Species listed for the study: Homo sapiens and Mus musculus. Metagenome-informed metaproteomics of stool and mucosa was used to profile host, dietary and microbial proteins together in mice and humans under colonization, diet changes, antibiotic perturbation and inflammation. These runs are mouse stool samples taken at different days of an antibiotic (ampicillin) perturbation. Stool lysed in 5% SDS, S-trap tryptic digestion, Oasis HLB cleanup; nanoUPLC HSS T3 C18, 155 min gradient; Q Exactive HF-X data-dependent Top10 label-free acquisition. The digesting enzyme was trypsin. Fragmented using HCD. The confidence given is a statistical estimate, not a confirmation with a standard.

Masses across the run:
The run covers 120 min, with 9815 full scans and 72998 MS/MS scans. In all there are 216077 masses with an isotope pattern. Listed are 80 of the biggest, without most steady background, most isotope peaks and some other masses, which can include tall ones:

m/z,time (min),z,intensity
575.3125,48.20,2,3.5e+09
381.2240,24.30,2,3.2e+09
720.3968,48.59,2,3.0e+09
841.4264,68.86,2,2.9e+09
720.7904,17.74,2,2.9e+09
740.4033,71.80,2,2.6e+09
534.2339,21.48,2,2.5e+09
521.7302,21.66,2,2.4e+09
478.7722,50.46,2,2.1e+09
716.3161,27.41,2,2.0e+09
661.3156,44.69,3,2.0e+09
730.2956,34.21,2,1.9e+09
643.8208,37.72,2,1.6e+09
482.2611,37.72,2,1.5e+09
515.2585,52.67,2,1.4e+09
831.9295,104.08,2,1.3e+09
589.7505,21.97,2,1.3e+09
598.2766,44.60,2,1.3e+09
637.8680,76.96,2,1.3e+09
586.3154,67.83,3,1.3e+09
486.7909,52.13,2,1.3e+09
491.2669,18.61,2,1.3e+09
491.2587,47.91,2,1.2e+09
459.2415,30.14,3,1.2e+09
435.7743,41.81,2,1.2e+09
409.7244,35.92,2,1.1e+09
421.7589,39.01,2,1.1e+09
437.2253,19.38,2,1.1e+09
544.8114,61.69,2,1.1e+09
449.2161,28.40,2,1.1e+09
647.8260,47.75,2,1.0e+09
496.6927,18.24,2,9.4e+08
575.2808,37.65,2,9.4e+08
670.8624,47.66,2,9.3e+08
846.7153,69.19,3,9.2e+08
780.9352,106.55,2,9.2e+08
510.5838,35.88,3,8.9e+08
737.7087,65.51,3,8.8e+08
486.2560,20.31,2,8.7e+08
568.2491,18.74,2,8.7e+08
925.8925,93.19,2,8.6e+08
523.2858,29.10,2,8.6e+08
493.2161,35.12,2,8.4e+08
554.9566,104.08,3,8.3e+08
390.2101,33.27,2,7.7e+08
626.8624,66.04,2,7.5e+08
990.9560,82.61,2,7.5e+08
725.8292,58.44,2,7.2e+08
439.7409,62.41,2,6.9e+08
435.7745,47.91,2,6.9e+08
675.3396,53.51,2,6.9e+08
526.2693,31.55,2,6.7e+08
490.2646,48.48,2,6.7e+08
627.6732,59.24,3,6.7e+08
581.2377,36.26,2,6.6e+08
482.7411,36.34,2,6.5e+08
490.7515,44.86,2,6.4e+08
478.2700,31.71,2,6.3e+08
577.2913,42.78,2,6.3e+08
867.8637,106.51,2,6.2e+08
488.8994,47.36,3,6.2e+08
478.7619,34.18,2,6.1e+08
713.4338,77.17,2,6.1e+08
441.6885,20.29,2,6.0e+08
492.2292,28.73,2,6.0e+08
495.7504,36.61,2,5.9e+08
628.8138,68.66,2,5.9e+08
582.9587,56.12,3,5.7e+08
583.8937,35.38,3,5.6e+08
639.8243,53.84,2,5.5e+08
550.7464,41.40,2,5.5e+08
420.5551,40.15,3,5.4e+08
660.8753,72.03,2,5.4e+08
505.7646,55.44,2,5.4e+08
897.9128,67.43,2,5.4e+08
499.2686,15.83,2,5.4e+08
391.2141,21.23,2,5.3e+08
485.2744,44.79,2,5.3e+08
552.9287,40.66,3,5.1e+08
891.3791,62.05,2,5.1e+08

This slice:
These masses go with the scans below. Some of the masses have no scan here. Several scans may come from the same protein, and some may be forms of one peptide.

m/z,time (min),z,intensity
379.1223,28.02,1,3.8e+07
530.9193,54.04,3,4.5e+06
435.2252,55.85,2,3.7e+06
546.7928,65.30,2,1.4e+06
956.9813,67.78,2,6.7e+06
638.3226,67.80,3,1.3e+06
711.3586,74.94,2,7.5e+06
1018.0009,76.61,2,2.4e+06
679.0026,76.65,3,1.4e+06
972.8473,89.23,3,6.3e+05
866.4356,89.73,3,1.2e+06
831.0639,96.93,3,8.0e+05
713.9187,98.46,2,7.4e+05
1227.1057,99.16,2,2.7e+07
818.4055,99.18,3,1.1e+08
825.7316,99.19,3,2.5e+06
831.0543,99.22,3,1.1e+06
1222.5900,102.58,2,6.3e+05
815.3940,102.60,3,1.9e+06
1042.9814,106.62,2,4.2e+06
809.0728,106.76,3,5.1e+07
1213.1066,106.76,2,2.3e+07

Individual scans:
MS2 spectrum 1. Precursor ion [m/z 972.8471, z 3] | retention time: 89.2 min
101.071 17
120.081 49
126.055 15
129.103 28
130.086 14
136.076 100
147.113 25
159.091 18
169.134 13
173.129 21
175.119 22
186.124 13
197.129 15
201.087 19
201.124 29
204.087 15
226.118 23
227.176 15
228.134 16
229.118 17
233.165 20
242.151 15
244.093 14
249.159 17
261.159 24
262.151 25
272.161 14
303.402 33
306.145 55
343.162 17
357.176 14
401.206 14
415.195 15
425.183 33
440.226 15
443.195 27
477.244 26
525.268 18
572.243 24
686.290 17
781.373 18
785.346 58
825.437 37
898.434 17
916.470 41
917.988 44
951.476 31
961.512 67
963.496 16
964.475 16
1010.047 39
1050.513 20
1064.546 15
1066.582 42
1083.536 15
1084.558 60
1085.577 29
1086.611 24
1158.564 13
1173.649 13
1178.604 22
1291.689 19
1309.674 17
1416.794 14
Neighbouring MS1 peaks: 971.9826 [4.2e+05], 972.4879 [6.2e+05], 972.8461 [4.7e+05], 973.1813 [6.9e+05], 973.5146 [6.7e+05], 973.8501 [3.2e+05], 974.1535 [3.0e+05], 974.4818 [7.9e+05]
Match: C(pyrocam)LSVENVLALGKPDKPQPAPESVLESR (35%)
From: Zinc transporter ZIP4 (Slc39a4, Q78IQ7, Mus musculus), if the peptide is right
Ions assigned:
1084.558	y10
785.346	b7
917.988	y17 2+
1066.582	y20 2+
916.470	y8
1010.047	y19 2+
825.437	y15 2+
425.183	b4-H2O
951.476	b9-H2O
443.195	b4
262.151	y2
572.243	b5
175.119	y1
1291.689	y12-H2O
1309.674	y12
101.071	imm. Q
343.162	int VEN
686.290	b6
898.434	b8
1064.546	b10-H2O
242.151	int ALG
401.206	y7-H2O 2+

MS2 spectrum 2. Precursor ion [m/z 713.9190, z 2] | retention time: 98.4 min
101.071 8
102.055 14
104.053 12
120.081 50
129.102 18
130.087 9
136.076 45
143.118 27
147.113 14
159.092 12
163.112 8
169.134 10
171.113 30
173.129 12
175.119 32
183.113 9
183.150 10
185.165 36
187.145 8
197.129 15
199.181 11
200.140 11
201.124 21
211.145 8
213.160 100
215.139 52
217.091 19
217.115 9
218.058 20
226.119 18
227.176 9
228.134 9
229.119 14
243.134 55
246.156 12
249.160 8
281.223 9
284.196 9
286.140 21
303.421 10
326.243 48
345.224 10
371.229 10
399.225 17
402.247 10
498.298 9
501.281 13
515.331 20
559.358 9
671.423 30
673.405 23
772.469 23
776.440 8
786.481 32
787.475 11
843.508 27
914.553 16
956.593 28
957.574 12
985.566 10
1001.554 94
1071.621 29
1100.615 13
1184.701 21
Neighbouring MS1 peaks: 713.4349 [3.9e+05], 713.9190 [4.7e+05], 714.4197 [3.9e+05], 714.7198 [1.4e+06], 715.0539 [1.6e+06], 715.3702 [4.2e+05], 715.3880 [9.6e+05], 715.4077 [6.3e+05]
Match: LELDGLLNTLVAR (98%)
From: Zinc transporter ZIP4 (Slc39a4, Q78IQ7, Mus musculus)
Ions assigned:
243.134	b2
215.139	a2
175.119	y1
786.481	y7
1071.621	y10
956.593	y9
673.405	y6
286.140	int LDG
1184.701	y11
102.055	imm. E
246.156	y2
345.224	y3
559.358	y5
Looks chimeric with: AVLDVAETGTEAAAATGVIGGIR, charge 3, m/z 714.72; its peaks: b2 171.113, b3 284.196, b4 399.225, y4 402.247, y5 515.331, y7 671.423, y8 772.469, y9 843.508

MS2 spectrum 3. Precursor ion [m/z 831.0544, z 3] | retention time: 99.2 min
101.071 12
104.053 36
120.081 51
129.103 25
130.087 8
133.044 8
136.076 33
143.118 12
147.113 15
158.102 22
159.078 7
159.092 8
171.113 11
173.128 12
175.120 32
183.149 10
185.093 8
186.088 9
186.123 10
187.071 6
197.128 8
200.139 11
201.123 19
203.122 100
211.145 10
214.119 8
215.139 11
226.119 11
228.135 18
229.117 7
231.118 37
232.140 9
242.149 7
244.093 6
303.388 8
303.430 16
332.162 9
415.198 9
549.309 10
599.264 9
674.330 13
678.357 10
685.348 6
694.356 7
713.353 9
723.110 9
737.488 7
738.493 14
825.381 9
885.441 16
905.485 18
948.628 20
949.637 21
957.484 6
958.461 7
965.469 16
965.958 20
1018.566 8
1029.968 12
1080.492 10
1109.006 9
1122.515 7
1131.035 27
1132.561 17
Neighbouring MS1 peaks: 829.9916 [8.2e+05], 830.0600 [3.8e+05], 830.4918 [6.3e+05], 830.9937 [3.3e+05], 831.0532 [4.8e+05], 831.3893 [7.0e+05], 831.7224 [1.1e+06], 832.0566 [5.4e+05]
Match: none found

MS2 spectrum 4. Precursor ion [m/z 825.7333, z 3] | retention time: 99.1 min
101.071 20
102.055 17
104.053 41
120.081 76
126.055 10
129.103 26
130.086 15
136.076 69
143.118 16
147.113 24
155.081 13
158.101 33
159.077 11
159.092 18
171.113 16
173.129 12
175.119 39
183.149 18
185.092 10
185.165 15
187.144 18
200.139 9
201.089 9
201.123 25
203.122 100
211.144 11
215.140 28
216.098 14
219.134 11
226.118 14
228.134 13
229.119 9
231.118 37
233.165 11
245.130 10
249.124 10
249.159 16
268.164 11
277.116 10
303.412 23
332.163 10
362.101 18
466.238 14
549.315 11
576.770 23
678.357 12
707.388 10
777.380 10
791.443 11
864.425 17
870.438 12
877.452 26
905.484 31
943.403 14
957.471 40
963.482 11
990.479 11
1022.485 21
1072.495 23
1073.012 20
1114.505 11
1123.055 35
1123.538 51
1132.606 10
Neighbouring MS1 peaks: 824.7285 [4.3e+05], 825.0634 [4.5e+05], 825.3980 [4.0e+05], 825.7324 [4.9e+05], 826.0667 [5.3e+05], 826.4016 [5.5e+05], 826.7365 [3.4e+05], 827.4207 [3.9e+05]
Match: none found

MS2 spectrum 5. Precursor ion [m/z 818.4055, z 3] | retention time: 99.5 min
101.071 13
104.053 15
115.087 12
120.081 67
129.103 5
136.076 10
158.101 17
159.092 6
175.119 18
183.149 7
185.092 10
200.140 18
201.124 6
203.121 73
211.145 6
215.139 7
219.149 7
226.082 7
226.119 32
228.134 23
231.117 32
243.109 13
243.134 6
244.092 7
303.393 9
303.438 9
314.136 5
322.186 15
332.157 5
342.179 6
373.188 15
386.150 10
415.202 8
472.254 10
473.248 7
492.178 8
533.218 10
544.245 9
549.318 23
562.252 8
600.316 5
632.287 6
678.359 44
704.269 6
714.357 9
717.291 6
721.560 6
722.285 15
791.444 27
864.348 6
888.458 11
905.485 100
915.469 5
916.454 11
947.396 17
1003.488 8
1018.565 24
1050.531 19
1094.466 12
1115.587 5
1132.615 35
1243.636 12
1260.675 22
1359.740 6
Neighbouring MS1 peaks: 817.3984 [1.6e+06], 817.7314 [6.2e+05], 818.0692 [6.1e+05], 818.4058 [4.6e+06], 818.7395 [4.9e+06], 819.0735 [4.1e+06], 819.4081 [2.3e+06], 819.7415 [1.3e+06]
Match: MVTTEC(cam)PQFVQNINIENLFR (99%)
From: Protein S100-A8 (S100a8, P27005, Mus musculus)
Ions assigned:
905.485	y7
203.121	a2
120.081	imm. F
678.359	y5
1132.615	y9
226.119	int PQ
231.117	b2
791.444	y6
1018.565	y8
549.318	y4
228.134	int VQ
1260.675	y10
200.140	int VQ-CO
175.119	y1
947.396	b8
722.285	b6
104.053	imm. M
322.186	y2
373.188	int PQF
243.109	int QN
101.071	imm. Q
1243.636	y10-NH3
1094.466	b9
888.458	y7-NH3
386.150	int C(cam)PQ
533.218	int C(cam)PQF
472.254	int PQFV
544.245	b5-H2O
714.357	int PQFVQN
562.252	b5
415.202	b4-H2O
492.178	int TTEC(cam)
226.082	int EN-H2O
215.139	int IE-CO
244.092	int EN
243.134	int IE
342.179	int VQN
1359.740	y11
704.269	b6-H2O
201.124	int VT
600.316	int PQFVQ
1115.587	y9-NH3

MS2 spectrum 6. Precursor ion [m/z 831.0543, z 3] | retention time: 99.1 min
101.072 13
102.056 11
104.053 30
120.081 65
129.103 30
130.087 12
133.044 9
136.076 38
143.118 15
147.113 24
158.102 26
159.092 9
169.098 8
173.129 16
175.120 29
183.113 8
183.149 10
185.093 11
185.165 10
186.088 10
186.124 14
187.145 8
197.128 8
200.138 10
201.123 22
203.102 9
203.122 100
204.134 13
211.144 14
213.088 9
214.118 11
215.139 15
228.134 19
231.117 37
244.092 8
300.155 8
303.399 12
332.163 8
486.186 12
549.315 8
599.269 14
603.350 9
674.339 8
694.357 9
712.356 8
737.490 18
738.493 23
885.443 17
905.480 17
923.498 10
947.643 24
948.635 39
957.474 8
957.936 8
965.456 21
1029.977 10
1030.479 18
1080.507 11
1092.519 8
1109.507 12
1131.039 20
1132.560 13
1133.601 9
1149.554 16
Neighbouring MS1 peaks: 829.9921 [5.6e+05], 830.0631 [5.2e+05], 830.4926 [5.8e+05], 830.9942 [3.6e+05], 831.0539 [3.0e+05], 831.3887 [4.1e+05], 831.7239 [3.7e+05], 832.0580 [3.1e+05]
Match: no confident match

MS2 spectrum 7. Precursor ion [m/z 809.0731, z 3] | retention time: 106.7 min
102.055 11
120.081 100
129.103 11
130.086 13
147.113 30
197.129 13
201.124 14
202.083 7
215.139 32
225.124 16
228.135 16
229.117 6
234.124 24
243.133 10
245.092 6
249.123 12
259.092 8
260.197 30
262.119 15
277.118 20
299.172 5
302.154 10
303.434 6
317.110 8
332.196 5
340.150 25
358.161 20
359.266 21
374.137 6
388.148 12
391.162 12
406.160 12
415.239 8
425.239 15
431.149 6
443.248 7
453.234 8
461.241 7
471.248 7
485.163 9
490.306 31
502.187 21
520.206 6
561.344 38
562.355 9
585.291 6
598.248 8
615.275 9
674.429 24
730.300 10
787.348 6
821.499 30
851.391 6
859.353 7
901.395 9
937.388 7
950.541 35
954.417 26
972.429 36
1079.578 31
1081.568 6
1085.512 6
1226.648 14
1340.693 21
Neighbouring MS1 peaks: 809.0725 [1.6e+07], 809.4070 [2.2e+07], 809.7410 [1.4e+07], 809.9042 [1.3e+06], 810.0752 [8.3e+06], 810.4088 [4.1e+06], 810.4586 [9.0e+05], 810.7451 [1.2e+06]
Match: ELDINSDNAINFEEFLAMVIK (99%)
From: Protein S100-A8 (S100a8, P27005, Mus musculus)
Ions assigned:
120.081	imm. F
561.344	y5
972.429	b9
950.541	y8
215.139	a2
1079.578	y9
490.306	y4
260.197	y2
821.499	y7
147.113	y1
954.417	b9-H2O
340.150	b3-H2O
674.429	y6
234.124	int NF-CO
1340.693	y11
359.266	y3
358.161	b3
277.118	int FE
225.124	b2-H2O
228.135	int IN
262.119	int NF
201.124	int LD-CO
1226.648	y10
130.086	y1-NH3
388.148	int SDNA
249.123	int FE-CO
406.160	int FEE
391.162	int NFE
102.055	a1
129.103	y1-H2O
243.133	b2
302.154	int AMV
901.395	b8
415.239	int LAMV
453.234	b4-H2O
259.092	int EE
317.110	int NSD
471.248	b4
443.248	a4
202.083	int NS
461.241	int EFLA
229.117	int LD
1085.512	b10
787.348	b7
520.206	int NFEE
585.291	b5
299.172	int NAI
332.196	int FLA

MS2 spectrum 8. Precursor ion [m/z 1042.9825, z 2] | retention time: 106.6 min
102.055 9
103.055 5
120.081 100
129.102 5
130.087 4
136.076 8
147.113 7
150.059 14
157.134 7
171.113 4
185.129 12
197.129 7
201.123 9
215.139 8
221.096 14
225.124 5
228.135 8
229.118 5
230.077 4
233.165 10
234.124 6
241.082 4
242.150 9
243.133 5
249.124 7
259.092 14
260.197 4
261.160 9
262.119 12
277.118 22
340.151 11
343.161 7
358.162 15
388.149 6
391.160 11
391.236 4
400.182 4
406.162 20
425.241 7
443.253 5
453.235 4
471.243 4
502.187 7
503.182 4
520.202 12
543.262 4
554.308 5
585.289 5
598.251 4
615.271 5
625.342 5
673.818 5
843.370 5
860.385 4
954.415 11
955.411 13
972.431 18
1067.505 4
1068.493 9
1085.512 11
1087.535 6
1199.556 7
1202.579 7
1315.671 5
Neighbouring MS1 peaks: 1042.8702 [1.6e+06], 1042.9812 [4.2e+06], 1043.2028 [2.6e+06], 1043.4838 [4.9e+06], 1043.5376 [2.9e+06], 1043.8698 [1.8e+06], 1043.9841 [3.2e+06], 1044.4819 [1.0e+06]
Against scan 7, the neutral mass is about 340.25 Da lighter. The peaks in common include scan 7's b2, b3, b4, b5, b9 and b10. Moved by the same mass: scan 7's y4 to 150.059 (y1 here), y5 to 221.096 (y2 here).
Match: ELDINSDNAINFEEFLAM (99%)
From: Protein S100-A8 (S100a8, P27005, Mus musculus)
Ions assigned:
120.081	imm. F
277.118	int FE
406.162	int FEE
972.431	b9
358.162	b3
221.096	y2
150.059	y1
259.092	int EE
955.411	b9-NH3
520.202	int NFEE
262.119	int NF
185.129	int AI
1085.512	b10
340.151	b3-H2O
954.415	b9-H2O
391.160	int NFE
233.165	int FL-CO
261.160	int FL
201.123	int LD-CO
1068.493	b10-NH3
102.055	a1
228.135	int IN
215.139	a2
343.161	int DIN
249.124	int FE-CO
1199.556	b11
157.134	int AI-CO
388.149	int SDNA
234.124	int NF-CO
225.124	b2-H2O
585.289	b5
243.133	b2
443.253	a4
229.118	int LD
471.243	b4
1067.505	b10-H2O
241.082	int EE-H2O
453.235	b4-H2O
230.077	int DN

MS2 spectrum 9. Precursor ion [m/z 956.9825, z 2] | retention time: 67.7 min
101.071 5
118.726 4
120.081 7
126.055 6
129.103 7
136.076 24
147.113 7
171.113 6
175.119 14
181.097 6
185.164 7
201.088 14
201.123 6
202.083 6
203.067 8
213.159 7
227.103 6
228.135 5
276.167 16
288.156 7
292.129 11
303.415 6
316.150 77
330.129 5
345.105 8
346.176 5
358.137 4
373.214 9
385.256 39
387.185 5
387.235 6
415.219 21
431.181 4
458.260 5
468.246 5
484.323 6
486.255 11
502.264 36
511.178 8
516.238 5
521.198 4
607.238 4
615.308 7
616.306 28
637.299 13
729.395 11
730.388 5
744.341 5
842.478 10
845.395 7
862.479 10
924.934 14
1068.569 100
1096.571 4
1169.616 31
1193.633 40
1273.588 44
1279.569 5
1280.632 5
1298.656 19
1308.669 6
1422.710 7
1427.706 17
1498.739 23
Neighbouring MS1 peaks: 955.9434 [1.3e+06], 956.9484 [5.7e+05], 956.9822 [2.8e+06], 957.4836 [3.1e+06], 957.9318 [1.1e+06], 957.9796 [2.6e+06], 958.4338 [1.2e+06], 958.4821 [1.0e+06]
Match: SDLVAEETPELLNPETR (99%)
From: Zinc transporter ZIP4 (Slc39a4, Q78IQ7, Mus musculus)
Ions assigned:
1068.569	y9
316.150	b3
502.264	y4
1169.616	y10
616.306	y5
1498.739	y13
415.219	b4
1298.656	y11
1427.706	y12
276.167	y2
201.088	int AE
175.119	y1
486.255	b5
729.395	y6
842.478	y7
203.067	b2
288.156	a3
185.164	int LV-CO
213.159	int LV
845.395	b8
227.103	int PE
171.113	int VA
744.341	b7
228.135	int LN
458.260	a5
468.246	b5-H2O
330.129	int AEE
431.181	int AEET

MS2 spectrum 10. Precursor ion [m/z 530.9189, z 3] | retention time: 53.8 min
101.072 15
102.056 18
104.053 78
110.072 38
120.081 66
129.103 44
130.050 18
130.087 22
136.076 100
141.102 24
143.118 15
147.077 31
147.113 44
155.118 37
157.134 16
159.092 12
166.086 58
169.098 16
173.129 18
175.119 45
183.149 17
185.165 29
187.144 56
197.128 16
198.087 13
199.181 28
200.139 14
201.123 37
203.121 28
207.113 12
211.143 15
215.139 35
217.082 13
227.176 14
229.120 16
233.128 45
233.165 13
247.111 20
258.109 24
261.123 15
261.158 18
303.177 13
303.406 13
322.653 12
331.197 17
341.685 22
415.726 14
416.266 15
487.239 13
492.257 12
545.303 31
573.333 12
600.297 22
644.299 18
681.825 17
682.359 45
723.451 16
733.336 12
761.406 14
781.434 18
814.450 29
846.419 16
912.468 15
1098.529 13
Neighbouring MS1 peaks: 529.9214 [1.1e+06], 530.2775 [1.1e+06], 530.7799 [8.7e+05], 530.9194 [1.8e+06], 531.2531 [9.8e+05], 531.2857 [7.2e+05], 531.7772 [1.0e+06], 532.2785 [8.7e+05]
Match: MPYTDAMVHEIQR (99%)
From: Cytochrome P450 2C55 (Cyp2c55, Q9D816, Mus musculus)
Ions assigned:
136.076	imm. Y
104.053	imm. M
175.119	y1
682.359	y5
110.072	imm. H
545.303	y4
341.685	y5 2+
600.297	y10 2+
102.056	imm. E
781.434	y6
681.825	y11 2+
416.266	y3
101.072	imm. Q
912.468	y7
1098.529	y9
487.239	y12 3+
303.177	y2
492.257	y8 2+

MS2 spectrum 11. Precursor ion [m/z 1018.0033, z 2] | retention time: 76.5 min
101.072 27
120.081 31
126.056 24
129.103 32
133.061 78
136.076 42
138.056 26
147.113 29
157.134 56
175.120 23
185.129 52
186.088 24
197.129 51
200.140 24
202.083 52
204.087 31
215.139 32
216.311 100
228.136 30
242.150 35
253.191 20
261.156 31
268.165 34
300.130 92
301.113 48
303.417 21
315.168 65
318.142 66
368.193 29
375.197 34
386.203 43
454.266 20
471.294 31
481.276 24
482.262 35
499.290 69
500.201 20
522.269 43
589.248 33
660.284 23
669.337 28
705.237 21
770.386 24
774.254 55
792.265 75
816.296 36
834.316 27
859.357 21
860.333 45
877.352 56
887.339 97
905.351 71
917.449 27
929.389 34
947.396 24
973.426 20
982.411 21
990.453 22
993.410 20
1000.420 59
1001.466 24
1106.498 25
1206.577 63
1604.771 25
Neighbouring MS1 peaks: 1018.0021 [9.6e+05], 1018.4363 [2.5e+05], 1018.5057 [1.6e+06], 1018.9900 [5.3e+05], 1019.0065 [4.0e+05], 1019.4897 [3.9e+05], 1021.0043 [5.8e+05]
Match: ALSNLIDVYHNYSNIQGN (90%)
From: Protein S100-A8 (S100a8, P27005, Mus musculus)
Ions assigned:
300.130	y3-H2O
133.061	y1
499.290	b5
318.142	y3
315.168	int LSN
157.134	a2
185.129	b2
301.113	y3-NH3
386.203	b4
136.076	imm. Y
482.262	b5-NH3
471.294	a5
368.193	b4-H2O
101.072	imm. Q
1604.771	b14
481.276	b5-H2O

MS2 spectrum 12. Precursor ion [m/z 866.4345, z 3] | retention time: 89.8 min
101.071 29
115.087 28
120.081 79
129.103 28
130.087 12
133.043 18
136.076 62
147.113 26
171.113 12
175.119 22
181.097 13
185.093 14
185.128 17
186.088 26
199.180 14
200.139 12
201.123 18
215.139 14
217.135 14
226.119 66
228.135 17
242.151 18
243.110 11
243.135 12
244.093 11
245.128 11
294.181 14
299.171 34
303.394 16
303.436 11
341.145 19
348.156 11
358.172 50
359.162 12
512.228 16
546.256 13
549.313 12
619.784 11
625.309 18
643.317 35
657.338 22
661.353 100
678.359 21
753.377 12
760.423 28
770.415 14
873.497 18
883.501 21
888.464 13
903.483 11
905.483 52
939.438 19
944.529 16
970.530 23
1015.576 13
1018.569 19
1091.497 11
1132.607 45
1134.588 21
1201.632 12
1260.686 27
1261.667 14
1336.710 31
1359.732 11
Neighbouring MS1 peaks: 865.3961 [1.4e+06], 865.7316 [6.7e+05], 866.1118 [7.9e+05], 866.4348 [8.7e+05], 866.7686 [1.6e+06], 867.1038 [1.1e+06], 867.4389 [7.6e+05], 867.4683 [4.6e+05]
Compared with scan 5, this peptide measures about 144.09 Da heavier. The peaks in common include scan 5's y1, y4, y5, y7, y8, y9, y10 and y11. Shifted by that mass: that scan's b8 to 1091.497 (b9 here).
Match: KM(ox)VTTEC(cam)PQFVQNINIENLFR (90%)
From: Protein S100-A8 (S100a8, P27005, Mus musculus)
Ions assigned:
120.081	imm. F
905.483	y7
1132.607	y9
101.071	imm. Q
1260.686	y10
175.119	y1
678.359	y5
1018.569	y8
133.043	imm. C(cam)
546.256	b9 2+
888.464	y7-NH3
549.313	y4
619.784	b10 2+
1359.732	y11
1091.497	b9
Looks chimeric with: HYTIAALLSPYSYSTTAVVSNPQN, charge 3, m/z 866.44; its peaks: y3 358.172, b6 657.338, b7 770.415, b8 883.501, b9 970.530

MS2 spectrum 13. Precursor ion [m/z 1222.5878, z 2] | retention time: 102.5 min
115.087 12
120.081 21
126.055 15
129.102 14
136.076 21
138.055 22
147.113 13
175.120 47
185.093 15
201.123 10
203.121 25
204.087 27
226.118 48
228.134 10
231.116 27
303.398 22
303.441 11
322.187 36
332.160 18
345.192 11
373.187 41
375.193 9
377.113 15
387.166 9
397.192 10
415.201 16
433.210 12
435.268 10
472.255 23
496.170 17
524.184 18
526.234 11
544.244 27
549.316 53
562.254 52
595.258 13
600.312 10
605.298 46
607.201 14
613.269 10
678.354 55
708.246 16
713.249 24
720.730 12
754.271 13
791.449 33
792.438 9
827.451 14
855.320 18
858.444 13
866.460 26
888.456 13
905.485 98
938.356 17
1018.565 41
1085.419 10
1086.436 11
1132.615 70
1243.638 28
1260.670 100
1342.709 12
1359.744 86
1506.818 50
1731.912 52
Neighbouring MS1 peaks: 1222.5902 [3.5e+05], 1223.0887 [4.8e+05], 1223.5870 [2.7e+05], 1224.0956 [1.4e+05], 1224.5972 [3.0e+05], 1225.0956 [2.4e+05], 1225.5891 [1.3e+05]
Compared with scan 5, this peptide measures about 9.03 Da lighter. Shared peaks include that scan's y4, y5, y6, y7, y8, y9, y10 and y11. Shifted by that mass: that scan's b6 to 713.249, b8 to 938.356, b9 to 1085.419.
Match: MVTTEC(triox)PQFVQNINIENLFR (90%)
From: Protein S100-A8 (S100a8, P27005, Mus musculus)
Ions assigned:
1260.670	y10
905.485	y7
1359.744	y11
1132.615	y9
678.354	y5
549.316	y4
562.254	b5
1731.912	y14
1506.818	y12
226.118	int PQ
175.120	y1
373.187	int PQF
1018.565	y8
322.187	y2
791.449	y6
1243.638	y10-NH3
231.116	b2
544.244	b5-H2O
866.460	y14 2+
203.121	a2
713.249	b6
472.255	int PQFV
120.081	imm. F
332.160	b3
524.184	int C(triox)PQF
938.356	b8
415.201	b4-H2O
377.113	int C(triox)PQ
888.456	y7-NH3
1342.709	y11-NH3
433.210	b4
600.312	int PQFVQ
201.123	int VT
228.134	int VQ
1085.419	b9
435.268	y3

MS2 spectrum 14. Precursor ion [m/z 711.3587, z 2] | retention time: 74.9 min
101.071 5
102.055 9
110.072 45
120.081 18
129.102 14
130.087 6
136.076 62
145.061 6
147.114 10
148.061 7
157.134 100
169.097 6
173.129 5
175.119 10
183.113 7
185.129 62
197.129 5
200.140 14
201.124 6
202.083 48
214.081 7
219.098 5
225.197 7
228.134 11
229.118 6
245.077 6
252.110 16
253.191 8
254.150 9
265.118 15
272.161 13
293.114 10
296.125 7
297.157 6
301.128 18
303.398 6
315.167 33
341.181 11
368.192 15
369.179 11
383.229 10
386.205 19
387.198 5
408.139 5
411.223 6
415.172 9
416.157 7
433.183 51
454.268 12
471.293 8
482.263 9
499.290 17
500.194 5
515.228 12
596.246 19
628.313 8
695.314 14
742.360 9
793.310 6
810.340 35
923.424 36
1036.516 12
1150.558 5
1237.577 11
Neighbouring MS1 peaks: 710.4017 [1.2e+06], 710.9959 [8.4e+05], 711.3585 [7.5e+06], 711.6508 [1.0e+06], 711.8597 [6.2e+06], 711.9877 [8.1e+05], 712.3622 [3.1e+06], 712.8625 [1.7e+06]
Against scan 11, the neutral mass is about 613.29 Da lighter. Shared peaks include that scan's b2, b4 and b5.
Match: ALSNLIDVYHNY (99%)
From: Protein S100-A8 (S100a8, P27005, Mus musculus)
Ions assigned:
157.134	a2
185.129	b2
136.076	imm. Y
433.183	y3
202.083	int SN
110.072	imm. H
923.424	y7
810.340	y6
315.167	int LSN
386.205	b4
596.246	y4
301.128	int YH
499.290	b5
252.110	int HN
368.192	b4-H2O
200.140	int NL-CO
695.314	y5
272.161	b3
1036.516	y8
515.228	int DVYH
369.179	b4-NH3
228.134	int NL
1237.577	y10
254.150	b3-H2O
415.172	y3-H2O
482.263	b5-NH3
471.293	a5
296.125	y2
183.113	int LS-H2O
416.157	y3-NH3
201.124	int LS
793.310	y6-NH3
297.157	int LSN-H2O
229.118	int ID
173.129	int LS-CO
1150.558	y9

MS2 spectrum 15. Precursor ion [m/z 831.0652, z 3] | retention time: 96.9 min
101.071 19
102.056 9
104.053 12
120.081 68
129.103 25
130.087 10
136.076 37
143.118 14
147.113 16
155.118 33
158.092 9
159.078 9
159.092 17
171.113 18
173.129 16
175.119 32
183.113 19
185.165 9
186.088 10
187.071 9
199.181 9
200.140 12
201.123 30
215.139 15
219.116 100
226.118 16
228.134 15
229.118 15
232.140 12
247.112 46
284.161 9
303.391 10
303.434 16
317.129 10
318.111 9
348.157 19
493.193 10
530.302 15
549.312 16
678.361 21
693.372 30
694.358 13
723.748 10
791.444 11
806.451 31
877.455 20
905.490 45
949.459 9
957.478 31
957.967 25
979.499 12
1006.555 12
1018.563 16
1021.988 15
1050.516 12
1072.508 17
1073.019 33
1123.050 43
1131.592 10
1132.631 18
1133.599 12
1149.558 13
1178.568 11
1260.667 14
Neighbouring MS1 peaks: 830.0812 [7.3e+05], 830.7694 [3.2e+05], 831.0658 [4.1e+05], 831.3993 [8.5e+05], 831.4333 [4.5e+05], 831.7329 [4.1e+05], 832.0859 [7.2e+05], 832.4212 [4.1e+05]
Match: unknown

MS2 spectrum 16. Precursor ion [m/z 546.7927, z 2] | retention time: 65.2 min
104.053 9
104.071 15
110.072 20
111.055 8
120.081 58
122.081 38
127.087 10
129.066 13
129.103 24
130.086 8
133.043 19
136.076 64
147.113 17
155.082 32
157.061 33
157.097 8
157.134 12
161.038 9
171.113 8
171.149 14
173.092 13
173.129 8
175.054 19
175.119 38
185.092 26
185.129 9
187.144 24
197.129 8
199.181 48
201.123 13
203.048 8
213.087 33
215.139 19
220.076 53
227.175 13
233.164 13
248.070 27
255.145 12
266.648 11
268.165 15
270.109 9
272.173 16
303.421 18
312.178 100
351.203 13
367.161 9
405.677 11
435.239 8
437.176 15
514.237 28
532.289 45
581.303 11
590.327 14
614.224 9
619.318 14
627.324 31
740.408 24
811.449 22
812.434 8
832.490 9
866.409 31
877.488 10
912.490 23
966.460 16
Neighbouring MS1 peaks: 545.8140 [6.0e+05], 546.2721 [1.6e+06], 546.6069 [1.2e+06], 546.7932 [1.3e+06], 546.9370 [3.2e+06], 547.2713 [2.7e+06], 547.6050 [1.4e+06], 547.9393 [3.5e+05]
Match: LLGPMSFAEK (90%)
From: Solute carrier family 13 member 2 (Slc13a2, Q9ES88, Mus musculus)
Ions assigned:
120.081	imm. F
199.181	a2
866.409	y8
129.103	y1-H2O
147.113	y1
227.175	b2
581.303	y5
104.053	imm. M
130.086	y1-NH3
Looks chimeric with: C(cam)SPDPGLTALLSDHR, charge 3, m/z 546.94; its peaks: y1 175.119, b2 248.070, y2 312.178, y4 514.237, b6 614.224, y5 627.324, y6 740.408, y8 912.490

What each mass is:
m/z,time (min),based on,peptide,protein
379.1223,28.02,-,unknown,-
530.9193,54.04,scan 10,MPYTDAMVHEIQR,Cyp2c55
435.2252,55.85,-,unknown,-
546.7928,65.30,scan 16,LLGPMSFAEK,Slc13a2
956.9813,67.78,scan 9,SDLVAEETPELLNPETR,Slc39a4
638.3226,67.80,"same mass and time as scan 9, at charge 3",SDLVAEETPELLNPETR,Slc39a4
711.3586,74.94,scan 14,ALSNLIDVYHNY,S100a8
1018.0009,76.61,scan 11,ALSNLIDVYHNYSNIQGN,S100a8
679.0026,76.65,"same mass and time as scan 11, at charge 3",ALSNLIDVYHNYSNIQGN,S100a8
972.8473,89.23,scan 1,C(pyrocam)LSVENVLALGKPDKPQPAPESVLESR (only a guess),"Slc39a4, if the peptide is right"
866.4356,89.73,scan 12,KM(ox)VTTEC(cam)PQFVQNINIENLFR,S100a8
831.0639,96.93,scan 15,unknown,-
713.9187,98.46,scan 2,LELDGLLNTLVAR,Slc39a4
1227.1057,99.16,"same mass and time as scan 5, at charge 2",MVTTEC(cam)PQFVQNINIENLFR,S100a8
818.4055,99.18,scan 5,MVTTEC(cam)PQFVQNINIENLFR,S100a8
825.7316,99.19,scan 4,unknown,-
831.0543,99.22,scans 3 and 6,unknown,-
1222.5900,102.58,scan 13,MVTTEC(triox)PQFVQNINIENLFR,S100a8
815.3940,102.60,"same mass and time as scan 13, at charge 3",MVTTEC(triox)PQFVQNINIENLFR,S100a8
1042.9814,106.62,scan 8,ELDINSDNAINFEEFLAM,S100a8
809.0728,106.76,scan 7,ELDINSDNAINFEEFLAMVIK,S100a8
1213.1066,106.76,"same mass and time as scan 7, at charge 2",ELDINSDNAINFEEFLAMVIK,S100a8

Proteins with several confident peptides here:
- Scans 2 and 9: 2 peptides of Zinc transporter ZIP4 (Slc39a4, Q78IQ7, Mus musculus). These scans cover residues 41-53 and 484-500 of its 660 residues. Scan 1 may belong here too.
- Scans 5, 7, 8, 11, 12, 13 and 14: 6 peptides of Protein S100-A8 (S100a8, P27005, Mus musculus). These scans cover residues 8-25 and 36-77 of its 89 residues.